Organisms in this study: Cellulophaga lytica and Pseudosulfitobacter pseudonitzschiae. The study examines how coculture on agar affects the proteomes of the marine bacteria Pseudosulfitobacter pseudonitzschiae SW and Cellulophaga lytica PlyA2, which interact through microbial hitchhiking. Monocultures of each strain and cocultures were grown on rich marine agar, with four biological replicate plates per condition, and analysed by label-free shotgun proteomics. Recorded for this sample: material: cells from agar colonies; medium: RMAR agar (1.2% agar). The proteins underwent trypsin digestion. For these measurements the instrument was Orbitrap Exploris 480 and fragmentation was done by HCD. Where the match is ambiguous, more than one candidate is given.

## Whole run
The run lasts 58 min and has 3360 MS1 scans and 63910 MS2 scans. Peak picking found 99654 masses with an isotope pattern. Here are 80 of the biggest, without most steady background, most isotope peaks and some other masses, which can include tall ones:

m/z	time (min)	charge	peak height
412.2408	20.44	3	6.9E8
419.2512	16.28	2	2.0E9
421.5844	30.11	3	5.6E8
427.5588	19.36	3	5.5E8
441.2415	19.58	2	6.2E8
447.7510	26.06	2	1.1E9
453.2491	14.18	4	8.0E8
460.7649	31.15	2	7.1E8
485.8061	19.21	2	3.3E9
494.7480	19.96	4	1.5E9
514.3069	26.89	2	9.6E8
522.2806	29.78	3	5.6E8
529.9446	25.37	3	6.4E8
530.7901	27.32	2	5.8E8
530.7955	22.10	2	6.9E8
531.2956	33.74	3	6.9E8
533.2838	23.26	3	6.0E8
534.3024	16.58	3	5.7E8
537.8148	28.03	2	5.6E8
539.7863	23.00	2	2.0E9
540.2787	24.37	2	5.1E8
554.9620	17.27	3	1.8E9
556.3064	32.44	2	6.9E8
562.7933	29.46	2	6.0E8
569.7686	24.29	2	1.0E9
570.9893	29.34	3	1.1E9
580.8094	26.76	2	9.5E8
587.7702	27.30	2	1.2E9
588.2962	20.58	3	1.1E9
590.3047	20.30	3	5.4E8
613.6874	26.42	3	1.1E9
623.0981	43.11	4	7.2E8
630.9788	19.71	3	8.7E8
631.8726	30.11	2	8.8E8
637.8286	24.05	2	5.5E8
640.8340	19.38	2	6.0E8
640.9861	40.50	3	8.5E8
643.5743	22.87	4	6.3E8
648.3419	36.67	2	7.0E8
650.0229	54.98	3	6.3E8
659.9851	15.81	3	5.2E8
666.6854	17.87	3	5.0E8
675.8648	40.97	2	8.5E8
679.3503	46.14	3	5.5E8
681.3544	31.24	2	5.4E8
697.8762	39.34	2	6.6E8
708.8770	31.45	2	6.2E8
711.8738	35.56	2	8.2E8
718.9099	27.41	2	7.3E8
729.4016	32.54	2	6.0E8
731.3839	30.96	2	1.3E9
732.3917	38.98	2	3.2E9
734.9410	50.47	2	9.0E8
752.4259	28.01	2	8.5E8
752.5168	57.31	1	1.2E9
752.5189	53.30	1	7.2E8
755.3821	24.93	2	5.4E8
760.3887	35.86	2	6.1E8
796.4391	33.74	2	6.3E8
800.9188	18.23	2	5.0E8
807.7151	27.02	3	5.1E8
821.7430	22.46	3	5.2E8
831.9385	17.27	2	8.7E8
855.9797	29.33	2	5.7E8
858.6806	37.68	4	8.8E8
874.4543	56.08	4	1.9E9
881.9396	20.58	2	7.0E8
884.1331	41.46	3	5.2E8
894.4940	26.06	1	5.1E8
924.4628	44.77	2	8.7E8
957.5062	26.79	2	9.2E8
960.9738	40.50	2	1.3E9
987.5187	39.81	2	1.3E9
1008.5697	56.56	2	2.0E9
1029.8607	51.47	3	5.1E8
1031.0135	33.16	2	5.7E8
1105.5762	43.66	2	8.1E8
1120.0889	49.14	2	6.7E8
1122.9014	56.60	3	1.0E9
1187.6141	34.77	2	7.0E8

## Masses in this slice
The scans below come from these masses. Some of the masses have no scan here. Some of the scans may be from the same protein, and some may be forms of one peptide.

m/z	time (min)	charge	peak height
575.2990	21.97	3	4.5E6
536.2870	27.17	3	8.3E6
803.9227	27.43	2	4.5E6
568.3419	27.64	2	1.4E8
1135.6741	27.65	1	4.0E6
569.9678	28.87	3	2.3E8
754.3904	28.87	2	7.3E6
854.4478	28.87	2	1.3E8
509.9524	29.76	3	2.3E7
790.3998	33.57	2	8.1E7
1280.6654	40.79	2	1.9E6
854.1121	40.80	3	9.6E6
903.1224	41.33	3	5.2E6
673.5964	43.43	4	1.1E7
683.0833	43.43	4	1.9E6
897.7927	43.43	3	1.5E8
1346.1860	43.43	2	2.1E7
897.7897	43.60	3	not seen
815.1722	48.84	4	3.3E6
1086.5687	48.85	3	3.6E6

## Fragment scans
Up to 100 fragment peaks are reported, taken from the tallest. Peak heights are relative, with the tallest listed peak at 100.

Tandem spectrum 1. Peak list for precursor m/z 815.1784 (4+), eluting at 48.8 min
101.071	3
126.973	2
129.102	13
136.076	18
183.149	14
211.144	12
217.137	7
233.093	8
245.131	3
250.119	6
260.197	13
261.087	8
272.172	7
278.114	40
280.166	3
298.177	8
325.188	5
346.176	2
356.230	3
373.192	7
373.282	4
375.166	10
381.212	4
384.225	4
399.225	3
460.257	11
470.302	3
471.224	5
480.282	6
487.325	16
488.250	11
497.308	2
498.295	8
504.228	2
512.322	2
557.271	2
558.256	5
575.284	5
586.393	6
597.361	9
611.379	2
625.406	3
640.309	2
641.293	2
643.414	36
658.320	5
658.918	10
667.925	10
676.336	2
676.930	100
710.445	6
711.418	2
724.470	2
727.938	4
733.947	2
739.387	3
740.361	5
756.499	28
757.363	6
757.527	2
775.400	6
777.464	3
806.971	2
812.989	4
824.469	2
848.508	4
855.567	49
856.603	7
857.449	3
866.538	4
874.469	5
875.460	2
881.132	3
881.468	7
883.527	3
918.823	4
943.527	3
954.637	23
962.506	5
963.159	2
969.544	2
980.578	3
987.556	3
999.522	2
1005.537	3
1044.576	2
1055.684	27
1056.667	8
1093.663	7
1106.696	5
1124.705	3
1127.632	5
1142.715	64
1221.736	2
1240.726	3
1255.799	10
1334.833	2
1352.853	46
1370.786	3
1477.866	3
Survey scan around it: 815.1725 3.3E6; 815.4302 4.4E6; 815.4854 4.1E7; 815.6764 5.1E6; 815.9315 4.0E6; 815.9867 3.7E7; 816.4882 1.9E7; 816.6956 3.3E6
Peaks accounted for: 272.172 -> y2 +PR | 943.527 -> y8 | 1127.632 -> y10 +AL | 1240.726 -> y11 +L | 727.938 -> y13++ +TI | 777.464 -> y14++ +V | 812.989 -> y15++ +A | 848.508 -> y16++ +A | 881.132 -> y25+++ | 918.823 -> y26+++ +L | 962.506 -> y27+++ +M | 245.131 -> b2 +ML | 373.192 -> b3 +Q | 504.228 -> b4 +M | 399.225 -> y7-NH3++ | 217.137 -> a2 | 101.071 -> imm Q | 881.468 -> y25+++ 13C
Suggested sequence: MLQMLGDSKEDADQAAVTILALETKLAEPR (confidence 90%)
Source protein: Endothelin-converting enzyme 1 (Celly_1578, F0RA58)
Probably co-isolated: YNPLSTVVLGVNLKL/2 at m/z 815.48, with 260.197 -> y2 | 278.114 -> b2 | 373.282 -> y3 | 375.166 -> b3 | 487.325 -> y4 | 488.250 -> b4 | 575.284 -> b5 | 586.393 -> y5 | 643.414 -> y6 | 676.336 -> b6 | 756.499 -> y7 | 775.400 -> b7 | 855.567 -> y8 | 874.469 -> b8 | 954.637 -> y9 | 987.556 -> b9 | 1044.576 -> b10 | 1055.684 -> y10 | 1142.715 -> y11 | 1255.799 -> y12 | 1352.853 -> y13

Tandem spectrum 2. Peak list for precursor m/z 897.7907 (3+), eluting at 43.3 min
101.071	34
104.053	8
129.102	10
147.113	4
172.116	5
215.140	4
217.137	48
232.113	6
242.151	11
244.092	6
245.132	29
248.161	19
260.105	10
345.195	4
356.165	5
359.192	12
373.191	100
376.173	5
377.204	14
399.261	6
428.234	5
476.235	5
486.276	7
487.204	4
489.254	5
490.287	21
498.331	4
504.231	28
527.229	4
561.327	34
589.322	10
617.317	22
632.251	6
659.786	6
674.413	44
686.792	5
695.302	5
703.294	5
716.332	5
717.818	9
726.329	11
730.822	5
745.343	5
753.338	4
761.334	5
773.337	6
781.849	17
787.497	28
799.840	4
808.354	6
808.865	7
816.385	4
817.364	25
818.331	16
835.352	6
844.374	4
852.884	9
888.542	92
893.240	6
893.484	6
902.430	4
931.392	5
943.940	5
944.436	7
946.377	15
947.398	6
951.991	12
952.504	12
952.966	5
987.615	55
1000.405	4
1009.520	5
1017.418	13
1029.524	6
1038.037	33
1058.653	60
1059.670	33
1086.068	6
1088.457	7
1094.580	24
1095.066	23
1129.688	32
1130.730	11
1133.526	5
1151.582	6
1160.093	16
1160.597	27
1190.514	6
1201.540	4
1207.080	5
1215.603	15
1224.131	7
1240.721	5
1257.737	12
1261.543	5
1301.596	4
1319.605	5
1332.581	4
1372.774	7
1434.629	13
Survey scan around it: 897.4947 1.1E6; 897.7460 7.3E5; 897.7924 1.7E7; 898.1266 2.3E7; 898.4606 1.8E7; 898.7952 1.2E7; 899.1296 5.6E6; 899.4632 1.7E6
Relative to scan 1, this peptide measures about 566.33 Da lighter. Recurring here: scan 1's b2, b3 and b4.
Peaks accounted for: 147.113 -> y1 +K | 248.161 -> y2 +T | 377.204 -> y3 +E | 490.287 -> y4 +L | 561.327 -> y5 +A | 674.413 -> y6 +L | 787.497 -> y7 +I | 888.542 -> y8 +T | 987.615 -> y9 +V | 1058.653 -> y10 +A | 1129.688 -> y11 +A | 1257.737 -> y12 +Q | 1372.774 -> y13 +D | 1009.520 -> y19++ | 1038.037 -> y20++ +G | 1094.580 -> y21++ +L | 1160.093 -> y22++ +M | 1224.131 -> y23++ +Q | 245.132 -> b2 +ML | 373.191 -> b3 +Q | 504.231 -> b4 +M | 617.317 -> b5 +L | 1133.526 -> b10 | 1319.605 -> b12 +DA | 1434.629 -> b13 +D | 717.818 -> b13++ | 781.849 -> b14++ +Q | 817.364 -> b15++ +A | 852.884 -> b16++ +A | 902.430 -> b17++ +V | 129.102 -> y1-H2O | 359.192 -> y3-H2O | 1240.721 -> y12-NH3 | 1029.524 -> y20-NH3++ | 1086.068 -> y21-NH3++ | 1151.582 -> y22-NH3++ | 1215.603 -> y23-NH3++ | 356.165 -> b3-NH3 | 487.204 -> b4-NH3 | 1301.596 -> b12-H2O | 773.337 -> b14-NH3++ | 808.354 -> b15-H2O++ | 808.865 -> b15-NH3++ | 844.374 -> b16-NH3++ | 943.940 -> b18-H2O++ | 944.436 -> b18-NH3++ | 217.137 -> a2 | 345.195 -> a3 | 476.235 -> a4 | 589.322 -> a5 | 215.140 -> internal TI | 232.113 -> internal QM-CO | 242.151 -> internal LQ | 244.092 -> internal DQ | 260.105 -> internal QM | 399.261 -> internal TILA | 486.276 -> internal LQML | 101.071 -> imm Q | 104.053 -> imm M | 1160.597 -> y22++ 13C
Suggested sequence: MLQMLGDSKEDADQAAVTILALETK (confidence 99%)
Source protein: Endothelin-converting enzyme 1 (Celly_1578, F0RA58)

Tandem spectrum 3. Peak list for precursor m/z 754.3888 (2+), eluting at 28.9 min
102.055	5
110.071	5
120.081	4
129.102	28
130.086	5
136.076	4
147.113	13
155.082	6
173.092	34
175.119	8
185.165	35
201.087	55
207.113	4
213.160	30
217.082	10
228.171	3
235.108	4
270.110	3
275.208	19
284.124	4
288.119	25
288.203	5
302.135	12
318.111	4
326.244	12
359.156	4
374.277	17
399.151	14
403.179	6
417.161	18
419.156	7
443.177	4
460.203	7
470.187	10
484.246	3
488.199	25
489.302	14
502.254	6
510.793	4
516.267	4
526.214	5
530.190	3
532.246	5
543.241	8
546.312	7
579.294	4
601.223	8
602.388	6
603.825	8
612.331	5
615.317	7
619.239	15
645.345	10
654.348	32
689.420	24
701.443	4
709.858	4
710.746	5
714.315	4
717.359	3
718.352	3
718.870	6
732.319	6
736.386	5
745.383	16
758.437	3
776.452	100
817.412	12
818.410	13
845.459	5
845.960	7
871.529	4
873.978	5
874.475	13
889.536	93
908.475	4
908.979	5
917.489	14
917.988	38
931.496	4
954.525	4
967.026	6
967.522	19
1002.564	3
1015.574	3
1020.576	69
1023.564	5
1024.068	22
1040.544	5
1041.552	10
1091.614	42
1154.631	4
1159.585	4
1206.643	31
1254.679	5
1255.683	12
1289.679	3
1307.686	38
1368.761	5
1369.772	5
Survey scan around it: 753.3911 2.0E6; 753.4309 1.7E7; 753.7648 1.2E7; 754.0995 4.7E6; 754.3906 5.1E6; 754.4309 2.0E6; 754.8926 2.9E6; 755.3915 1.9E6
Peaks accounted for: 147.113 -> y1 +K | 275.208 -> y2 +K | 374.277 -> y3 +V | 489.302 -> y4 +D | 602.388 -> y5 +L | 689.420 -> y6 +S | 776.452 -> y7 +S | 889.536 -> y8 +L | 1020.576 -> y9 +M | 510.793 -> y9++ | 1091.614 -> y10 +A | 546.312 -> y10++ | 1206.643 -> y11 +D | 603.825 -> y11++ | 1307.686 -> y12 +T | 654.348 -> y12++ | 718.870 -> y13++ +E | 201.087 -> b2 +AE | 302.135 -> b3 +T | 417.161 -> b4 +D | 488.199 -> b5 +A | 619.239 -> b6 +M | 732.319 -> b7 +L | 129.102 -> y1-H2O | 130.086 -> y1-NH3 | 758.437 -> y7-H2O | 871.529 -> y8-H2O | 1002.564 -> y9-H2O | 1289.679 -> y12-H2O | 645.345 -> y12-H2O++ | 709.858 -> y13-H2O++ | 284.124 -> b3-H2O | 399.151 -> b4-H2O | 470.187 -> b5-H2O | 601.223 -> b6-H2O | 714.315 -> b7-H2O | 173.092 -> a2 | 460.203 -> a5 | 745.383 -> p-H2O++ | 217.082 -> internal TD | 228.171 -> internal VK | 270.110 -> internal TDA-H2O | 288.119 -> internal TDA | 318.111 -> internal DAM | 102.055 -> imm E
Suggested sequence: AETDAMLSSLDVKK (confidence 99%)
Source protein: Endothelin-converting enzyme 1 (Celly_1578, F0RA58)

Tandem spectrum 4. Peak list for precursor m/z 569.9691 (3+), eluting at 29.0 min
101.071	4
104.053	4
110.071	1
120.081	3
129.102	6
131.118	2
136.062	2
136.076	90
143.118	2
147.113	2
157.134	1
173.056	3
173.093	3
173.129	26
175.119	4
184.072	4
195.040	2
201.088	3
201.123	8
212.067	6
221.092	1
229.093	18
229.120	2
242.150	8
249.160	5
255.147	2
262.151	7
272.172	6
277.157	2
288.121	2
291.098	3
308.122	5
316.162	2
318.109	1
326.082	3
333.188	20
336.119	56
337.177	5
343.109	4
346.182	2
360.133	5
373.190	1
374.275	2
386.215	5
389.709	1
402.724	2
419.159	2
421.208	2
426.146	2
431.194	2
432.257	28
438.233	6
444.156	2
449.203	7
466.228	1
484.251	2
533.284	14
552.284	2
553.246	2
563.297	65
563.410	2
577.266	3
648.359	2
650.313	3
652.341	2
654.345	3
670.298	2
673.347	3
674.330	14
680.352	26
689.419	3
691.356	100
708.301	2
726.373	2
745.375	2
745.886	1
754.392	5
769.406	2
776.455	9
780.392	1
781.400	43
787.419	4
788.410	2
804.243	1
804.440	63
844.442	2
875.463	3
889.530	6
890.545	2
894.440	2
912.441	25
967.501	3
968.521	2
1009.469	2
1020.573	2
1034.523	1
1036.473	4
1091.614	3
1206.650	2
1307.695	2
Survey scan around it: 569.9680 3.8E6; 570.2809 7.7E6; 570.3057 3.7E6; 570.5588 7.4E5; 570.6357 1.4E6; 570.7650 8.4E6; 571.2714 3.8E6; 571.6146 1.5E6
Against scan 3, the neutral mass is about 200.12 Da heavier. The two peak together, so the shorter may have broken off the longer in the ion source. Shared peaks include scan 3's y6, y7, y8, y9, y10, y11, y12 and y12++.
Peaks accounted for: 147.113 -> y1 +K | 374.275 -> y3 +VK | 689.419 -> y6 +SLD | 776.455 -> y7 +S | 889.530 -> y8 +L | 1020.573 -> y9 +M | 1091.614 -> y10 +A | 1206.650 -> y11 +D | 1307.695 -> y12 +T | 654.345 -> y12++ | 754.392 -> y14++ +AE | 201.123 -> b2 +TV | 781.400 -> b15++ | 129.102 -> y1-H2O | 745.375 -> y14-H2O++ | 745.886 -> y14-NH3++ | 670.298 -> b7-H2O | 173.129 -> a2 | 104.053 -> imm M
Suggested sequence: TVAETDAMLSSLDVKK (confidence 90%)
Source protein: Endothelin-converting enzyme 1 (Celly_1578, F0RA58)
Probably co-isolated: DGYLQMVASR/2 at m/z 570.28, with 173.056 -> b2 | 175.119 -> y1 | 262.151 -> y2 | 333.188 -> y3 | 336.119 -> b3 | 432.257 -> y4 | 449.203 -> b4 | 563.297 -> y5 | 577.266 -> b5 | 691.356 -> y6 | 708.301 -> b6 | 804.440 -> y7 | 967.501 -> y8

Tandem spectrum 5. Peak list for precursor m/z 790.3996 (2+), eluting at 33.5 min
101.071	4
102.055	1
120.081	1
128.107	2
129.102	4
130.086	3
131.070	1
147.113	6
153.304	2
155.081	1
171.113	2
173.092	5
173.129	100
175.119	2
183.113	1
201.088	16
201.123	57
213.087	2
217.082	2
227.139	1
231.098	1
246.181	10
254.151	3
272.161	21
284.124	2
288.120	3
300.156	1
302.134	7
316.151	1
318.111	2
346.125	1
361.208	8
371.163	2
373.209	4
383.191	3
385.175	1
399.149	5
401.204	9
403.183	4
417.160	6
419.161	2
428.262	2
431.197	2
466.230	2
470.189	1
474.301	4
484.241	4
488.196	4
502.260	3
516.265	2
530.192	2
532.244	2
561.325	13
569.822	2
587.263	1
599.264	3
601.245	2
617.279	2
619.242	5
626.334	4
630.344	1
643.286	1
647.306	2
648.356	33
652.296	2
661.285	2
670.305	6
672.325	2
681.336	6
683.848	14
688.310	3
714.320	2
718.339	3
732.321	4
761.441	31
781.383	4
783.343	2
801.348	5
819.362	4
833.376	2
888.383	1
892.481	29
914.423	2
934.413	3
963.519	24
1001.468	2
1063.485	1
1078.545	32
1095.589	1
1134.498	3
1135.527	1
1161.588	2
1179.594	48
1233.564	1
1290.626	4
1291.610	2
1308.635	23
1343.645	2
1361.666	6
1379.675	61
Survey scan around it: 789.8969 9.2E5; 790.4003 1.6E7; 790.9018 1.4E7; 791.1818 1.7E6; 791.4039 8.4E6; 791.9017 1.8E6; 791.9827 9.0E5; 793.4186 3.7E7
Compared with scan 4, the neutral mass is about 128.10 Da lighter. The peaks in common include that scan's b2 and y1. Moved by the same mass: that scan's y3 to 246.181 (y2 here), y6 to 561.325 (y5 here), y7 to 648.356 (y6 here), y8 to 761.441 (y7 here), y9 to 892.481 (y8 here).
Peaks accounted for: 147.113 -> y1 +K | 246.181 -> y2 +V | 361.208 -> y3 +D | 561.325 -> y5 +SL | 648.356 -> y6 +S | 761.441 -> y7 +L | 892.481 -> y8 +M | 963.519 -> y9 +A | 1078.545 -> y10 +D | 1179.594 -> y11 +T | 1308.635 -> y12 +E | 1379.675 -> y13 +A | 201.123 -> b2 +TV | 272.161 -> b3 +A | 401.204 -> b4 +E | 617.279 -> b6 +TD | 688.310 -> b7 +A | 819.362 -> b8 +M | 129.102 -> y1-H2O | 130.086 -> y1-NH3 | 630.344 -> y6-H2O | 1161.588 -> y11-H2O | 1290.626 -> y12-H2O | 1291.610 -> y12-NH3 | 1361.666 -> y13-H2O | 681.336 -> y13-H2O++ | 183.113 -> b2-H2O | 254.151 -> b3-H2O | 383.191 -> b4-H2O | 484.241 -> b5-H2O | 599.264 -> b6-H2O | 670.305 -> b7-H2O | 801.348 -> b8-H2O | 914.423 -> b9-H2O | 1001.468 -> b10-H2O | 173.129 -> a2 | 373.209 -> a4 | 171.113 -> internal VA | 173.092 -> internal AE-CO | 201.088 -> internal AE | 213.087 -> internal ET-H2O | 217.082 -> internal TD | 231.098 -> internal ET | 284.124 -> internal AET-H2O | 288.120 -> internal TDA | 300.156 -> internal VAE | 302.134 -> internal AET | 316.151 -> internal SLD | 318.111 -> internal DAM | 346.125 -> internal ETD | 403.183 -> internal SSLD | 417.160 -> internal AETD | 419.161 -> internal TDAM | 431.197 -> internal DAML | 102.055 -> imm E
Suggested sequence: TVAETDAMLSSLDVK (confidence 99%)
Source protein: Endothelin-converting enzyme 1 (Celly_1578, F0RA58)

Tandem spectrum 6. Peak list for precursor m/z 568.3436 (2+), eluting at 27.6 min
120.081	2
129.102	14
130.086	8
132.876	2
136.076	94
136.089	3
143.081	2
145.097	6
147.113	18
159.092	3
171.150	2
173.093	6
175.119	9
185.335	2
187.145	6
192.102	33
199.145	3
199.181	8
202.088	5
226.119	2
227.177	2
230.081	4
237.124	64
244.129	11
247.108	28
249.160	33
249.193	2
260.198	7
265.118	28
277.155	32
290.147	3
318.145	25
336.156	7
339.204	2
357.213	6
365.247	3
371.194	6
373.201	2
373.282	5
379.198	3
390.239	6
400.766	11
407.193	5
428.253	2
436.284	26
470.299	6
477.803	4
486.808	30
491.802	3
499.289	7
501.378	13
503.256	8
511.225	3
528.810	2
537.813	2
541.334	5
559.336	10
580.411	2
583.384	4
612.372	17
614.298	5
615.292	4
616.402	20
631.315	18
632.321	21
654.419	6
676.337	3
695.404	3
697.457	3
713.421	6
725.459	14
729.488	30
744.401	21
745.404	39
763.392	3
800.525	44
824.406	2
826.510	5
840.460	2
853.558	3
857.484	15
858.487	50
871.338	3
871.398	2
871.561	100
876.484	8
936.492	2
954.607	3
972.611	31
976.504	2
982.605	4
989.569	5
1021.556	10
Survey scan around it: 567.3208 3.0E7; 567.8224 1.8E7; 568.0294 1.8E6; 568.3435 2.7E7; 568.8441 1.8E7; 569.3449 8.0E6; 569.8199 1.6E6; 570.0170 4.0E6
Peaks accounted for: 147.113 -> y1 +K | 260.198 -> y2 +L | 373.282 -> y3 +L | 501.378 -> y4 +K | 616.402 -> y5 +D | 729.488 -> y6 +L | 365.247 -> y6++ | 800.525 -> y7 +A | 400.766 -> y7++ | 871.561 -> y8 +A | 436.284 -> y8++ | 972.611 -> y9 +T | 486.808 -> y9++ | 265.118 -> b2 +YT | 336.156 -> b3 +A | 407.193 -> b4 +A | 876.484 -> b8 | 989.569 -> b9 +L | 129.102 -> y1-H2O | 130.086 -> y1-NH3 | 853.558 -> y8-H2O | 954.607 -> y9-H2O | 477.803 -> y9-H2O++ | 247.108 -> b2-H2O | 318.145 -> b3-H2O | 373.201 -> b7-H2O++ | 237.124 -> a2 | 379.198 -> a4 | 559.336 -> p-H2O++ | 143.081 -> internal AA | 145.097 -> internal TA-CO | 173.093 -> internal TA | 199.181 -> internal LL-CO | 227.177 -> internal LL | 244.129 -> internal DK | 357.213 -> internal LDK | 371.194 -> internal AALD | 428.253 -> internal ALDK | 470.299 -> internal LDKL | 136.076 -> imm Y
Suggested sequence: YTAALDKLLK (confidence 99%)
Source protein: Endothelin-converting enzyme 1 (Celly_1578, F0RA58)
Probably co-isolated: LYIIQNVDR/2 at m/z 567.32, with 175.119 -> y1 | 277.155 -> b2 | 290.147 -> y2 | 390.239 -> b3 | 503.256 -> y4 | 631.315 -> y5 | 744.401 -> y6 | 857.484 -> y7

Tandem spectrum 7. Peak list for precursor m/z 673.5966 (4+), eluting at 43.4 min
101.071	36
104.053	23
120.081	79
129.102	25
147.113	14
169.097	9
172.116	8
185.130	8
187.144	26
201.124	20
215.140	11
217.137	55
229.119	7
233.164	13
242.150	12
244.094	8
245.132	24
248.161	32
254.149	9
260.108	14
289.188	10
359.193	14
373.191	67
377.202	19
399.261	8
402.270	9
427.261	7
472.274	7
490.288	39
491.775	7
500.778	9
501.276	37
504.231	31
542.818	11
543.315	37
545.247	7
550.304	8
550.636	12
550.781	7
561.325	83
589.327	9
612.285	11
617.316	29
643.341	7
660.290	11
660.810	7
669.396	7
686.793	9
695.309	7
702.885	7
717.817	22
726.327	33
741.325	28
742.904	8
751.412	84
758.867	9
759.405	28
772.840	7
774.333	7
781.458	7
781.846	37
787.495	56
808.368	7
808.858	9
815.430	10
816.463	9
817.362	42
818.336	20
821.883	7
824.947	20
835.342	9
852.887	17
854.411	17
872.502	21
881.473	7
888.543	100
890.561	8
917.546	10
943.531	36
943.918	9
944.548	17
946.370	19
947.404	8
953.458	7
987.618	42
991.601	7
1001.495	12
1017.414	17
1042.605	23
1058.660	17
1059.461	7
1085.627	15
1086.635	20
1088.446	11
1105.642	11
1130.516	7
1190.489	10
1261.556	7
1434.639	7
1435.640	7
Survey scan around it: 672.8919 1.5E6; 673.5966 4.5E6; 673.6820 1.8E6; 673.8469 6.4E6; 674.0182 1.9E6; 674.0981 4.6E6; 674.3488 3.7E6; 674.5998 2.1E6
The same neutral mass as scan 2, at another charge and at about the same time. The peaks in common include scan 2's y2, y3, y4, y5, y7, y8, y9 and y10.
Peaks accounted for: 147.113 -> y1 +K | 248.161 -> y2 +T | 377.202 -> y3 +E | 490.288 -> y4 +L | 561.325 -> y5 +A | 787.495 -> y7 +IL | 888.543 -> y8 +T | 987.618 -> y9 +V | 1058.660 -> y10 +A | 245.132 -> b2 +ML | 373.191 -> b3 +Q | 504.231 -> b4 +M | 617.316 -> b5 +L | 1434.639 -> b13 | 717.817 -> b13++ | 781.846 -> b14++ +Q | 817.362 -> b15++ +A | 852.887 -> b16++ +A | 129.102 -> y1-H2O | 359.193 -> y3-H2O | 472.274 -> y4-H2O | 543.315 -> y5-H2O | 772.840 -> b14-H2O++ | 808.368 -> b15-H2O++ | 808.858 -> b15-NH3++ | 217.137 -> a2 | 185.130 -> internal LA | 187.144 -> internal TI-CO | 201.124 -> internal VT | 215.140 -> internal TI | 242.150 -> internal LQ | 244.094 -> internal DQ | 260.108 -> internal QM | 399.261 -> internal TILA | 101.071 -> imm Q | 104.053 -> imm M | 1435.640 -> b13 13C
Suggested sequence: MLQMLGDSKEDADQAAVTILALETK (confidence 99%)
Source protein: Endothelin-converting enzyme 1 (Celly_1578, F0RA58)
Probably co-isolated: KMSALLDLAVFPGNQGGPLEHIIAAK/4 at m/z 673.37, with 289.188 -> y3 | 402.270 -> y4 | 759.405 -> b7 | 781.458 -> y7 | 943.531 -> b9 | 991.601 -> y9 | 1042.605 -> b10 | 1105.642 -> y11

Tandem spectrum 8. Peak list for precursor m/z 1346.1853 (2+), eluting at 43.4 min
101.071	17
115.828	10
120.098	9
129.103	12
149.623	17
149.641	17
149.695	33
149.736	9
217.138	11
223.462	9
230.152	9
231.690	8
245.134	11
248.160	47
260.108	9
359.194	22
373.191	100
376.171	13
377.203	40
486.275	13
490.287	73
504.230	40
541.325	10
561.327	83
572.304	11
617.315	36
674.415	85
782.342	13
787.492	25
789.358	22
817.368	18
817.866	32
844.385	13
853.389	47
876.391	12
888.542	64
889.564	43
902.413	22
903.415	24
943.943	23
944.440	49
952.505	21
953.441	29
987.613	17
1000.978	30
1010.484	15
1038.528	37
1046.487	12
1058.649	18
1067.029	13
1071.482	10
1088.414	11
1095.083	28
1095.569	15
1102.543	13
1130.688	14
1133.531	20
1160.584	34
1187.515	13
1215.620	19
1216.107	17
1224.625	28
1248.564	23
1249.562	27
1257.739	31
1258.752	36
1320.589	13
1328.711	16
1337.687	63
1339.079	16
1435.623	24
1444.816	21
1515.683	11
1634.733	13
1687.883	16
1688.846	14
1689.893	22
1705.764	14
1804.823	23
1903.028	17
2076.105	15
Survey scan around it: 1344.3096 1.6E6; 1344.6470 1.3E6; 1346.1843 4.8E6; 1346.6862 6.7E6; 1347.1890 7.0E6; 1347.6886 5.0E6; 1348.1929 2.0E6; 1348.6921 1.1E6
The same neutral mass as scan 7, in a different charge state and at about the same time. The peaks in common include scan 7's y2, y3, y4, y5, y7, y8, y9 and y10.
Peaks accounted for: 248.160 -> y2 +TK | 377.203 -> y3 +E | 490.287 -> y4 +L | 561.327 -> y5 +A | 674.415 -> y6 +L | 787.492 -> y7 +I | 888.542 -> y8 +T | 987.613 -> y9 +V | 1058.649 -> y10 +A | 1257.739 -> y12 +QA | 1687.883 -> y16 | 1903.028 -> y18 +SK | 245.134 -> b2 +ML | 373.191 -> b3 +Q | 504.230 -> b4 +M | 617.315 -> b5 +L | 789.358 -> b7 +GD | 876.391 -> b8 +S | 1133.531 -> b10 +KE | 1248.564 -> b11 +D | 817.368 -> b15++ | 902.413 -> b17++ +AV | 129.103 -> y1-H2O | 230.152 -> y2-H2O | 359.194 -> y3-H2O | 1215.620 -> y23-NH3++ | 844.385 -> b16-NH3++ | 943.943 -> b18-H2O++ | 944.440 -> b18-NH3++ | 1000.978 -> b19-NH3++ | 217.138 -> a2 | 1337.687 -> p-NH3++ | 260.108 -> internal QM | 486.275 -> internal LQML | 101.071 -> imm Q | 817.866 -> b15++ 13C | 1249.562 -> b11 13C | 1258.752 -> y12 13C
Suggested sequence: MLQMLGDSKEDADQAAVTILALETK (confidence 99%)
Source protein: Endothelin-converting enzyme 1 (Celly_1578, F0RA58)

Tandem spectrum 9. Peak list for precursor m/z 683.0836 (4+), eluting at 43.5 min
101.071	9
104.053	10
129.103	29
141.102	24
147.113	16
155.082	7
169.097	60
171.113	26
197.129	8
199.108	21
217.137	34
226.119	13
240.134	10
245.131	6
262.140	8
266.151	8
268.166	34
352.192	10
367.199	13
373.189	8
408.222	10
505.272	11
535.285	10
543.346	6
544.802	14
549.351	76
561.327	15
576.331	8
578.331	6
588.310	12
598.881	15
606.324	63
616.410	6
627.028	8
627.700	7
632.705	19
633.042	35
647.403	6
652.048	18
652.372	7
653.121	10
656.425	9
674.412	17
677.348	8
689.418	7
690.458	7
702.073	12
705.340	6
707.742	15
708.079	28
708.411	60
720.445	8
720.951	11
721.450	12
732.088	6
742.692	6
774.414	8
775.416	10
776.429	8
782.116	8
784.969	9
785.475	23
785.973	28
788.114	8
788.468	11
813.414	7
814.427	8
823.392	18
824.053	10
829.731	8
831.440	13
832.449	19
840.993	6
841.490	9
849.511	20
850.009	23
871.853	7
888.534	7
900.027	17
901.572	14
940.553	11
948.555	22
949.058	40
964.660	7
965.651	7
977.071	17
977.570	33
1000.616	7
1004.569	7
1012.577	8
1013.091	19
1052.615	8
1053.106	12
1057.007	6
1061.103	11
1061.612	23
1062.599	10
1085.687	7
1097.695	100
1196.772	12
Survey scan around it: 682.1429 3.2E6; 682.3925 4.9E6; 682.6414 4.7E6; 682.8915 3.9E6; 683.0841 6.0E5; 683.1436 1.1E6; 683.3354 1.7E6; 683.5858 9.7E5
Peaks accounted for: 147.113 -> y1 +K | 561.327 -> y5 | 674.412 -> y6 +L | 888.534 -> y8 +TI | 1057.007 -> y20++ | 742.692 -> y21+++ +L | 245.131 -> b2 +ML | 373.189 -> b3 +Q | 871.853 -> b16++ | 129.103 -> y1-H2O | 217.137 -> a2 | 101.071 -> imm Q | 104.053 -> imm M
Suggested sequence: MLQMLGDSKEDADQAAVTILALETK plus a calcium ion in place of two protons (+37.947 Da), site not determined (confidence 40%); else none of these (confidence 60%)
Source protein: Endothelin-converting enzyme 1 (Celly_1578, F0RA58), if the peptide is right

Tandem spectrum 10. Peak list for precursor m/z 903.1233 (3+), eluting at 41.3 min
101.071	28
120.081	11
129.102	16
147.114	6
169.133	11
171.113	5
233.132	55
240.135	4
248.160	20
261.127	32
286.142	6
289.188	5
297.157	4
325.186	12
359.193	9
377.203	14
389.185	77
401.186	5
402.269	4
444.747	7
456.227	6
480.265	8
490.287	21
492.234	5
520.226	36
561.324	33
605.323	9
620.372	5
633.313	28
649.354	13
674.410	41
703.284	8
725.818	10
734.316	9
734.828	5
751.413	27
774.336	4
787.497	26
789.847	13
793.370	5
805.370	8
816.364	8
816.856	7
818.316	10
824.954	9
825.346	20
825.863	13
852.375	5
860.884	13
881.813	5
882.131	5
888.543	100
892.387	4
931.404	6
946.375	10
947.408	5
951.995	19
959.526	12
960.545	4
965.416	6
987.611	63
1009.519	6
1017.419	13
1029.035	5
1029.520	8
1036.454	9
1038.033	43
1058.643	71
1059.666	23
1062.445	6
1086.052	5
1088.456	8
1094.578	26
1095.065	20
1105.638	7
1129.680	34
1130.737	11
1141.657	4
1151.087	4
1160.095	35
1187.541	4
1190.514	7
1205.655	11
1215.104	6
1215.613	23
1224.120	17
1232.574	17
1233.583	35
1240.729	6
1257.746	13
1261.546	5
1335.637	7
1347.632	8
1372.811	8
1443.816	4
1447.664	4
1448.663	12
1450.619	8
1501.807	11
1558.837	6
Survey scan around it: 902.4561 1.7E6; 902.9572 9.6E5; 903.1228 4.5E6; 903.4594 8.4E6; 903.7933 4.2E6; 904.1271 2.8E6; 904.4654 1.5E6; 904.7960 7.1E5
Relative to scan 7, this peptide measures about 15.99 Da heavier. The peaks in common include that scan's y2, y3, y4, y5, y7, y8, y9 and y10. Moved by the same mass: that scan's b2 to 261.127, b3 to 389.185, b4 to 520.226, b5 to 633.313, b13 to 1450.619.
Peaks accounted for: 147.114 -> y1 +K | 248.160 -> y2 +T | 377.203 -> y3 +E | 490.287 -> y4 +L | 561.324 -> y5 +A | 674.410 -> y6 +L | 787.497 -> y7 +I | 888.543 -> y8 +T | 987.611 -> y9 +V | 1058.643 -> y10 +A | 1129.680 -> y11 +A | 1257.746 -> y12 +Q | 1443.816 -> y14 +AD | 1558.837 -> y15 +D | 951.995 -> y18++ +SKE | 1009.519 -> y19++ +D | 1038.033 -> y20++ +G | 1094.578 -> y21++ +L | 1160.095 -> y22++ +M | 1224.120 -> y23++ +Q | 261.127 -> b2 +M(ox)L | 389.185 -> b3 +Q | 520.226 -> b4 +M | 633.313 -> b5 +L | 805.370 -> b7 +GD | 892.387 -> b8 +S | 1450.619 -> b13 | 725.818 -> b13++ | 789.847 -> b14++ +Q | 860.884 -> b16++ +AA | 129.102 -> y1-H2O | 359.193 -> y3-H2O | 1240.729 -> y12-NH3 | 620.372 -> y12-H2O++ | 1029.035 -> y20-H2O++ | 1029.520 -> y20-NH3++ | 1086.052 -> y21-NH3++ | 1151.087 -> y22-H2O++ | 1215.104 -> y23-H2O++ | 1215.613 -> y23-NH3++ | 325.186 -> b3-CH4SO | 456.227 -> b4-CH4SO | 816.364 -> b15-H2O++ | 816.856 -> b15-NH3++ | 852.375 -> b16-NH3++ | 233.132 -> a2 | 492.234 -> a4 | 171.113 -> internal LG | 286.142 -> internal LGD | 101.071 -> imm Q
Suggested sequence: M(ox)LQMLGDSKEDADQAAVTILALETK (confidence 99%)
Source protein: Endothelin-converting enzyme 1 (Celly_1578, F0RA58)

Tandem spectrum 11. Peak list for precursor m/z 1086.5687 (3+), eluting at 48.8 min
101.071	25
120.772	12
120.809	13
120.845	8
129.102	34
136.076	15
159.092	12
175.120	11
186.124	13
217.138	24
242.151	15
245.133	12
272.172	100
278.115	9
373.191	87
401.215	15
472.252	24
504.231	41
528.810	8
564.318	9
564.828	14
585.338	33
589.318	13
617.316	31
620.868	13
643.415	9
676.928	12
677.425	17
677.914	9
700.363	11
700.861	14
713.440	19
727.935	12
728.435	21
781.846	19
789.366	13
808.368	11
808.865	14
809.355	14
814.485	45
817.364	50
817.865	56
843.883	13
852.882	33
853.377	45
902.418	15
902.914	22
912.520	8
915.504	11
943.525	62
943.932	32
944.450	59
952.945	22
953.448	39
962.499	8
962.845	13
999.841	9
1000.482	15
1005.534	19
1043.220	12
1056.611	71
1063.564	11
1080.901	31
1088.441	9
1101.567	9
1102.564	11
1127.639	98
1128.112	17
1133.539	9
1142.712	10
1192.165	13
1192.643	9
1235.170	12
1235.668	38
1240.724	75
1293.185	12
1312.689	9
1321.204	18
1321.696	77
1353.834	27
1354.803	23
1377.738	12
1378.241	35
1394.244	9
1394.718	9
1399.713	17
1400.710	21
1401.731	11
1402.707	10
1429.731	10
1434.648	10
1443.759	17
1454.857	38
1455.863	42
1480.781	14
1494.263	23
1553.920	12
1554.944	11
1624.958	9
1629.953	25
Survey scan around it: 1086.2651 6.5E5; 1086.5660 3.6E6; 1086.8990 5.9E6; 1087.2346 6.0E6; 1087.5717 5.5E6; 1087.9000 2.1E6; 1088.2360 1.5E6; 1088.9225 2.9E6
The same neutral mass as scan 1, at another charge and at about the same time. Shared peaks include that scan's b3, b4, y2, y8, y10, y11, y13++ and y27+++.
Peaks accounted for: 175.120 -> y1 +R | 272.172 -> y2 +P | 401.215 -> y3 +E | 472.252 -> y4 +A | 585.338 -> y5 +L | 713.440 -> y6 +K | 814.485 -> y7 +T | 943.525 -> y8 +E | 1056.611 -> y9 +L | 528.810 -> y9++ | 1127.639 -> y10 +A | 564.318 -> y10++ | 1240.724 -> y11 +L | 620.868 -> y11++ | 1353.834 -> y12 +I | 1454.857 -> y13 +T | 727.935 -> y13++ | 1553.920 -> y14 +V | 1624.958 -> y15 +A | 912.520 -> y17++ +QA | 1235.170 -> y23++ | 1321.204 -> y25++ +GD | 1377.738 -> y26++ +L | 962.499 -> y27+++ +M | 245.133 -> b2 +ML | 373.191 -> b3 +Q | 504.231 -> b4 +M | 617.316 -> b5 +L | 789.366 -> b7 +GD | 1133.539 -> b10 +SKE | 1434.648 -> b13 +DAD | 781.846 -> b14++ +Q | 817.364 -> b15++ +A | 852.882 -> b16++ +A | 902.418 -> b17++ +V | 952.945 -> b18++ +T | 1312.689 -> y25-NH3++ | 808.368 -> b15-H2O++ | 808.865 -> b15-NH3++ | 843.883 -> b16-H2O++ | 943.932 -> b18-H2O++ | 1000.482 -> b19-H2O++ | 217.138 -> a2 | 589.318 -> a5 | 1080.901 -> p-NH3+++ | 242.151 -> internal LQ | 101.071 -> imm Q | 728.435 -> y13++ 13C | 817.865 -> b15++ 13C | 853.377 -> b16++ 13C | 902.914 -> b17++ 13C | 953.448 -> b18++ 13C | 1378.241 -> y26++ 13C | 1455.863 -> y13 13C
Suggested sequence: MLQMLGDSKEDADQAAVTILALETKLAEPR (confidence 99%)
Source protein: Endothelin-converting enzyme 1 (Celly_1578, F0RA58)

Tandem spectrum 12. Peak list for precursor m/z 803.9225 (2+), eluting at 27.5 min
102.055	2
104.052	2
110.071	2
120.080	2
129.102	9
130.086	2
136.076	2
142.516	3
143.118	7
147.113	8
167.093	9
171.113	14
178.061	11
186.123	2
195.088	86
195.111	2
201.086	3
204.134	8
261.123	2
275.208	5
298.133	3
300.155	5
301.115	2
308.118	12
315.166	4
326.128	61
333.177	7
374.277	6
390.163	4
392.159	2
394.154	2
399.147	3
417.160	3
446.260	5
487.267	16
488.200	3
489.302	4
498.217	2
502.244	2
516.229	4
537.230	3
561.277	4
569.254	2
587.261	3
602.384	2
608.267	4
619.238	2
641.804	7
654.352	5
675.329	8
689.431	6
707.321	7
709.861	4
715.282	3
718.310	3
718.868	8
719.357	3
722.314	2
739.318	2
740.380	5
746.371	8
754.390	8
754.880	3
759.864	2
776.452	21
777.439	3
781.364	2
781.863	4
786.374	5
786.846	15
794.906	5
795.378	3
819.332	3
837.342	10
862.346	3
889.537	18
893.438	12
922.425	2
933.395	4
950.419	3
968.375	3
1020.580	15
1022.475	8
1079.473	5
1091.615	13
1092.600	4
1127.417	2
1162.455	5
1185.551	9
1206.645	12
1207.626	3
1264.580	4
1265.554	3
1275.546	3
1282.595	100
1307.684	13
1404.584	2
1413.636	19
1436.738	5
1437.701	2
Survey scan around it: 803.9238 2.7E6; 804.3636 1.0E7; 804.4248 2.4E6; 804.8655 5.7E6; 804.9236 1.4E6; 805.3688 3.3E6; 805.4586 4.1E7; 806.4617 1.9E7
Compared with scan 3, the neutral mass is about 99.07 Da heavier. Recurring here: that scan's y7, y8, y9, y10, y11, y12, y12++ and y13++. Moved by the same mass: that scan's b2 to 300.155 (b3 here), b4 to 516.229 (b5 here), b5 to 587.261 (b6 here), b6 to 718.310 (b7 here).
Peaks accounted for: 147.113 -> y1 +K | 275.208 -> y2 +K | 374.277 -> y3 +V | 489.302 -> y4 +D | 602.384 -> y5 +L | 689.431 -> y6 +S | 776.452 -> y7 +S | 889.537 -> y8 +L | 1020.580 -> y9 +M | 1091.615 -> y10 +A | 1206.645 -> y11 +D | 1307.684 -> y12 +T | 654.352 -> y12++ | 1436.738 -> y13 +E | 718.868 -> y13++ | 754.390 -> y14++ +A | 171.113 -> b2 +VA | 300.155 -> b3 +E | 516.229 -> b5 +TD | 587.261 -> b6 +A | 718.310 -> b7 +M | 129.102 -> y1-H2O | 130.086 -> y1-NH3 | 709.861 -> y13-H2O++ | 498.217 -> b5-H2O | 569.254 -> b6-H2O | 143.118 -> a2 | 794.906 -> p-H2O++ | 417.160 -> internal AETD | 102.055 -> imm E | 104.052 -> imm M
Suggested sequence: VAETDAMLSSLDVKK (confidence 99%)
Source protein: Endothelin-converting enzyme 1 (Celly_1578, F0RA58)

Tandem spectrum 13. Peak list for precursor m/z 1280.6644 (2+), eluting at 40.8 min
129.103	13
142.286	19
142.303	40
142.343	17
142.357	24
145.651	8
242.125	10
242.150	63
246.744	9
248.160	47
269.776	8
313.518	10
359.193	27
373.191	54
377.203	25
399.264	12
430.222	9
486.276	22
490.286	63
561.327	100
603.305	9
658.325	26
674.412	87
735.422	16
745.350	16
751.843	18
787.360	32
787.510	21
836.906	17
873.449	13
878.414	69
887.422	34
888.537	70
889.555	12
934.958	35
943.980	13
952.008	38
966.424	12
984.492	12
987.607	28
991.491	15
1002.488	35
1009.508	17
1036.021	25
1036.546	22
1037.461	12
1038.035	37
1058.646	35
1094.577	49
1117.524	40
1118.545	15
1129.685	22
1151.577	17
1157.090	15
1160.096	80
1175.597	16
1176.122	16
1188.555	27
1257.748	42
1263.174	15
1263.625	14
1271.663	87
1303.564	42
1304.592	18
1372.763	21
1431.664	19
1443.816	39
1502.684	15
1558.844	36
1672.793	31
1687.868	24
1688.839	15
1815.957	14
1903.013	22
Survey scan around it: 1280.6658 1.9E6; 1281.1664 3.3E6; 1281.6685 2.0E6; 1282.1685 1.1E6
Relative to scan 2, this peptide measures about 131.04 Da lighter. Shared peaks include that scan's y10, y11, y12, y13, y19++, y20++, y21++ and y22++. Moved by the same mass: scan 2's b3 to 242.150 (b2 here), b4 to 373.191 (b3 here), b5 to 486.276 (b4 here), b10 to 1002.488 (b9 here), b12 to 1188.555 (b11 here).
Peaks accounted for: 248.160 -> y2 +TK | 377.203 -> y3 +E | 490.286 -> y4 +L | 561.327 -> y5 +A | 674.412 -> y6 +L | 888.537 -> y8 +TI | 987.607 -> y9 +V | 1058.646 -> y10 +A | 1129.685 -> y11 +A | 1257.748 -> y12 +Q | 1372.763 -> y13 +D | 1443.816 -> y14 +A | 1558.844 -> y15 +D | 1687.868 -> y16 +E | 1815.957 -> y17 +K | 1903.013 -> y18 +S | 952.008 -> y18++ | 1009.508 -> y19++ +D | 1038.035 -> y20++ +G | 1094.577 -> y21++ +L | 1160.096 -> y22++ +M | 242.150 -> b2 +LQ | 373.191 -> b3 +M | 486.276 -> b4 +L | 658.325 -> b6 +GD | 745.350 -> b7 +S | 873.449 -> b8 +K | 1002.488 -> b9 +E | 1117.524 -> b10 +D | 1188.555 -> b11 +A | 1303.564 -> b12 +D | 1431.664 -> b13 +Q | 1502.684 -> b14 +A | 751.843 -> b14++ | 787.360 -> b15++ +A | 1672.793 -> b16 +V | 836.906 -> b16++ | 887.422 -> b17++ +T | 943.980 -> b18++ +I | 1036.021 -> b20++ +LA | 1157.090 -> b22++ +LE | 129.103 -> y1-H2O | 359.193 -> y3-H2O | 1151.577 -> y22-NH3++ | 984.492 -> b9-H2O | 878.414 -> b17-H2O++ | 934.958 -> b18-H2O++ | 991.491 -> b19-H2O++ | 1271.663 -> p-H2O++ | 399.264 -> internal TILA
Suggested sequence: LQMLGDSKEDADQAAVTILALETK (confidence 99%)
Source protein: Endothelin-converting enzyme 1 (Celly_1578, F0RA58)

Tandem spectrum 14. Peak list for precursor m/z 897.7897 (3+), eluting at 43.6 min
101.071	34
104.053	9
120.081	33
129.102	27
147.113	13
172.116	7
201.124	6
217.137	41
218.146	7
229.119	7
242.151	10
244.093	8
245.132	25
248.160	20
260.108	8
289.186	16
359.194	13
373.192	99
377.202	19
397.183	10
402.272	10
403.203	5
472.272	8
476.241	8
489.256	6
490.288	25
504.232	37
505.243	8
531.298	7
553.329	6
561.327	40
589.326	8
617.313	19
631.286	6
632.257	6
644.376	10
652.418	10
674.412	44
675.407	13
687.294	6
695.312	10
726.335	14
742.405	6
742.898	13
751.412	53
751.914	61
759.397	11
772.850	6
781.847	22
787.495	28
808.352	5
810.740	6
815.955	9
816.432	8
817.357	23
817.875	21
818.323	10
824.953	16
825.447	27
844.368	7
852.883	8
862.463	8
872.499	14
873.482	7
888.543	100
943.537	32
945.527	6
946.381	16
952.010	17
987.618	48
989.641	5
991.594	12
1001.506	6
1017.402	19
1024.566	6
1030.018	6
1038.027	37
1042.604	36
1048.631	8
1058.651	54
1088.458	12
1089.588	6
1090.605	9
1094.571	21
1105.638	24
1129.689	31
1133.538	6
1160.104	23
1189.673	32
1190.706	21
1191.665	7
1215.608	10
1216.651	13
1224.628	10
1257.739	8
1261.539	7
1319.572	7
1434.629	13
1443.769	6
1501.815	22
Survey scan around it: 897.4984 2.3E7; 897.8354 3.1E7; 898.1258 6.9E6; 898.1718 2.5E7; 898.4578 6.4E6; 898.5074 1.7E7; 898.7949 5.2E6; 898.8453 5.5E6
The same precursor as scan 2 and at about the same time. Recurring here: that scan's y8, y9, y10, y11, y12, y20++, y21++ and y22++.
Peaks accounted for: 147.113 -> y1 +K | 248.160 -> y2 +T | 377.202 -> y3 +E | 490.288 -> y4 +L | 561.327 -> y5 +A | 674.412 -> y6 +L | 787.495 -> y7 +I | 888.543 -> y8 +T | 987.618 -> y9 +V | 1058.651 -> y10 +A | 1129.689 -> y11 +A | 1257.739 -> y12 +Q | 952.010 -> y18++ | 1038.027 -> y20++ +GD | 1094.571 -> y21++ +L | 1160.104 -> y22++ +M | 245.132 -> b2 +ML | 373.192 -> b3 +Q | 504.232 -> b4 +M | 617.313 -> b5 +L | 1133.538 -> b10 | 1434.629 -> b13 +DAD | 781.847 -> b14++ +Q | 817.357 -> b15++ +A | 852.883 -> b16++ +A | 129.102 -> y1-H2O | 359.194 -> y3-H2O | 472.272 -> y4-H2O | 1215.608 -> y23-NH3++ | 772.850 -> b14-H2O++ | 808.352 -> b15-H2O++ | 844.368 -> b16-NH3++ | 217.137 -> a2 | 476.241 -> a4 | 589.326 -> a5 | 201.124 -> internal VT | 242.151 -> internal LQ | 244.093 -> internal DQ | 260.108 -> internal QM | 101.071 -> imm Q | 104.053 -> imm M
Suggested sequence: MLQMLGDSKEDADQAAVTILALETK (confidence 99%)
Source protein: Endothelin-converting enzyme 1 (Celly_1578, F0RA58)
Probably co-isolated: KMSALLDLAVFPGNQGGPLEHIIAAK/3 at m/z 897.50, with 289.186 -> y3 | 402.272 -> y4 | 531.298 -> b5 | 652.418 -> y6 | 872.499 -> b8 | 943.537 -> b9 | 991.594 -> y9 | 1042.604 -> b10 | 1105.638 -> y11 | 1189.673 -> b11 | 1501.815 -> y15

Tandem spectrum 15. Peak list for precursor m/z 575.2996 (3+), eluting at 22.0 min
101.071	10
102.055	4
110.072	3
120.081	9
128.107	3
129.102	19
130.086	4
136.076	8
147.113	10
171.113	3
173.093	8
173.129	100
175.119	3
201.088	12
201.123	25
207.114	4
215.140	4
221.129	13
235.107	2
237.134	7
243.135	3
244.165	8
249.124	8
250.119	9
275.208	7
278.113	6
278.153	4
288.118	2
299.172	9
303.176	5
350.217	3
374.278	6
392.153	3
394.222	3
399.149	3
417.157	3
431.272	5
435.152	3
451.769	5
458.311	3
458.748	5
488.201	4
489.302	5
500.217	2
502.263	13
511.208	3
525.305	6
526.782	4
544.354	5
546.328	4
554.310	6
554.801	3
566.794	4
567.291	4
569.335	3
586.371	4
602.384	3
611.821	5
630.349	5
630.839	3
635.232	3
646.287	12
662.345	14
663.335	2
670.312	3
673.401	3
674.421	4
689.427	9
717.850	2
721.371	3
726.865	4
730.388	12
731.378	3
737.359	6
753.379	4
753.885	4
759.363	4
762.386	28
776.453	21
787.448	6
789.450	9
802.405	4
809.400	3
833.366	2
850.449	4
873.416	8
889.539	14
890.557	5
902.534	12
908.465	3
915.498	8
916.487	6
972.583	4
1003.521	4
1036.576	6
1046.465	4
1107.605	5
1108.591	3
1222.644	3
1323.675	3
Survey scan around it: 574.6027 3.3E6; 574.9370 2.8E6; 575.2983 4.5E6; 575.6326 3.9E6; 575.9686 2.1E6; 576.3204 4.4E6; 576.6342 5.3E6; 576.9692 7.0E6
Against scan 4, this peptide measures about 15.99 Da heavier. The peaks in common include scan 4's b2, y1, y3, y6, y7 and y8. Shifted by that mass, divided by the ion's charge: that scan's y9 to 1036.576, y10 to 1107.605, y11 to 1222.644, y12 to 1323.675, y12++ to 662.345.
Peaks accounted for: 147.113 -> y1 +K | 275.208 -> y2 +K | 374.278 -> y3 +V | 489.302 -> y4 +D | 602.384 -> y5 +L | 689.427 -> y6 +S | 776.453 -> y7 +S | 889.539 -> y8 +L | 1036.576 -> y9 +M(ox) | 1107.605 -> y10 +A | 554.310 -> y10++ | 1222.644 -> y11 +D | 611.821 -> y11++ | 1323.675 -> y12 +T | 662.345 -> y12++ | 726.865 -> y13++ +E | 762.386 -> y14++ +A | 201.123 -> b2 +TV | 129.102 -> y1-H2O | 130.086 -> y1-NH3 | 630.349 -> y12-CH4SO++ | 717.850 -> y13-H2O++ | 730.388 -> y14-CH4SO++ | 753.379 -> y14-H2O++ | 753.885 -> y14-NH3++ | 670.312 -> b7-H2O | 173.129 -> a2 | 244.165 -> a3 | 171.113 -> internal VA | 173.093 -> internal AE-CO | 201.088 -> internal AE | 288.118 -> internal TDA | 435.152 -> internal TDAM(ox) | 102.055 -> imm E
Suggested sequence: TVAETDAM(ox)LSSLDVKK (confidence 99%)
Source protein: Endothelin-converting enzyme 1 (Celly_1578, F0RA58)

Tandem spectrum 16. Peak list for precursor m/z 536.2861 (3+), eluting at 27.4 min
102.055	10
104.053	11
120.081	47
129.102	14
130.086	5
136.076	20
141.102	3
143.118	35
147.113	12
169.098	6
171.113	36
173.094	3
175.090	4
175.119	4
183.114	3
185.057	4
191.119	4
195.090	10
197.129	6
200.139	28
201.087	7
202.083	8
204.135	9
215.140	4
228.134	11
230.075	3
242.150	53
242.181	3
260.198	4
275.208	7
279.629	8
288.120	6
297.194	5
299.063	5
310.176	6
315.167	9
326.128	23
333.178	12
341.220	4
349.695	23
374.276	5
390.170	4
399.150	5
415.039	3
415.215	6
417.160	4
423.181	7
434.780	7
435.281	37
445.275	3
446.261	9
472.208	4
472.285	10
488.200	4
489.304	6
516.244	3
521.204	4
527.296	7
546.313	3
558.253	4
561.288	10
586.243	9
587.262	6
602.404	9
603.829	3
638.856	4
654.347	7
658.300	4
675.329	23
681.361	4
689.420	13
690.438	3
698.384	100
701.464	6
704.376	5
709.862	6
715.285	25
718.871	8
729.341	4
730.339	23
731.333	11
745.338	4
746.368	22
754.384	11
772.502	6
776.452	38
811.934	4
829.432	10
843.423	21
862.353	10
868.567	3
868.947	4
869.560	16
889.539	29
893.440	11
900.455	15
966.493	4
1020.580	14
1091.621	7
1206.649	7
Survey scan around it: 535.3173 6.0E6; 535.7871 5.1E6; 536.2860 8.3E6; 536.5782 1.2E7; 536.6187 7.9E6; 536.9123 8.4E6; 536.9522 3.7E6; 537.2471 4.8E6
Same neutral mass as scan 12, in a different charge state and at about the same time. The peaks in common include scan 12's y7, y8, y9, y10, y11, y12++, y13++ and y14++.
Peaks accounted for: 147.113 -> y1 +K | 275.208 -> y2 +K | 374.276 -> y3 +V | 489.304 -> y4 +D | 689.420 -> y6 +SL | 776.452 -> y7 +S | 889.539 -> y8 +L | 445.275 -> y8++ | 1020.580 -> y9 +M | 1091.621 -> y10 +A | 546.313 -> y10++ | 1206.649 -> y11 +D | 603.829 -> y11++ | 654.347 -> y12++ +T | 718.871 -> y13++ +E | 754.384 -> y14++ +A | 171.113 -> b2 +VA | 587.262 -> b6 | 129.102 -> y1-H2O | 130.086 -> y1-NH3 | 472.285 -> y4-NH3 | 709.862 -> y13-H2O++ | 143.118 -> a2 | 288.120 -> internal TDA | 417.160 -> internal AETD | 102.055 -> imm E | 104.053 -> imm M
Suggested sequence: VAETDAMLSSLDVKK (confidence 99%)
Source protein: Endothelin-converting enzyme 1 (Celly_1578, F0RA58)

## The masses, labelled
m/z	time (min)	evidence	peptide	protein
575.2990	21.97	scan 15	TVAETDAM(ox)LSSLDVKK	Endothelin-converting enzyme 1 (F0RA58)
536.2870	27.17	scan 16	VAETDAMLSSLDVKK	Endothelin-converting enzyme 1 (F0RA58)
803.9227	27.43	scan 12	VAETDAMLSSLDVKK	Endothelin-converting enzyme 1 (F0RA58)
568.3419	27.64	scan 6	YTAALDKLLK	Endothelin-converting enzyme 1 (F0RA58)
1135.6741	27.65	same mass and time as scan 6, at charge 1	YTAALDKLLK	Endothelin-converting enzyme 1 (F0RA58)
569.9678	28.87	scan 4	TVAETDAMLSSLDVKK	Endothelin-converting enzyme 1 (F0RA58)
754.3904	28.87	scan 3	AETDAMLSSLDVKK	Endothelin-converting enzyme 1 (F0RA58)
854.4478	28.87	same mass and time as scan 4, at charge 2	TVAETDAMLSSLDVKK	Endothelin-converting enzyme 1 (F0RA58)
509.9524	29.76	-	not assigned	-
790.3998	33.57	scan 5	TVAETDAMLSSLDVK	Endothelin-converting enzyme 1 (F0RA58)
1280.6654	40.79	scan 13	LQMLGDSKEDADQAAVTILALETK	Endothelin-converting enzyme 1 (F0RA58)
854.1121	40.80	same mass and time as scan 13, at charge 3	LQMLGDSKEDADQAAVTILALETK	Endothelin-converting enzyme 1 (F0RA58)
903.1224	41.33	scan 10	M(ox)LQMLGDSKEDADQAAVTILALETK	Endothelin-converting enzyme 1 (F0RA58)
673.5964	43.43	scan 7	MLQMLGDSKEDADQAAVTILALETK	Endothelin-converting enzyme 1 (F0RA58)
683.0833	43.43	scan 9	MLQMLGDSKEDADQAAVTILALETK and a calcium ion in place of two protons (+37.947 Da), position not fixed by the fragments (only a guess)	Endothelin-converting enzyme 1 (F0RA58), if the peptide is right
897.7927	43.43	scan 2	MLQMLGDSKEDADQAAVTILALETK	Endothelin-converting enzyme 1 (F0RA58)
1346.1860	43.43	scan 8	MLQMLGDSKEDADQAAVTILALETK	Endothelin-converting enzyme 1 (F0RA58)
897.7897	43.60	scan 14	MLQMLGDSKEDADQAAVTILALETK	Endothelin-converting enzyme 1 (F0RA58)
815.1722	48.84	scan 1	MLQMLGDSKEDADQAAVTILALETKLAEPR	Endothelin-converting enzyme 1 (F0RA58)
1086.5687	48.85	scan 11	MLQMLGDSKEDADQAAVTILALETKLAEPR	Endothelin-converting enzyme 1 (F0RA58)

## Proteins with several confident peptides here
- Scans 1, 2, 3, 4, 5, 6, 7, 8, 10, 11, 12, 13, 14, 15 and 16: 8 peptides of Endothelin-converting enzyme 1 (Celly_1578, F0RA58). These scans cover residues 221-250, 267-282 and 303-312 of its 694 residues. Scan 9 may belong here too.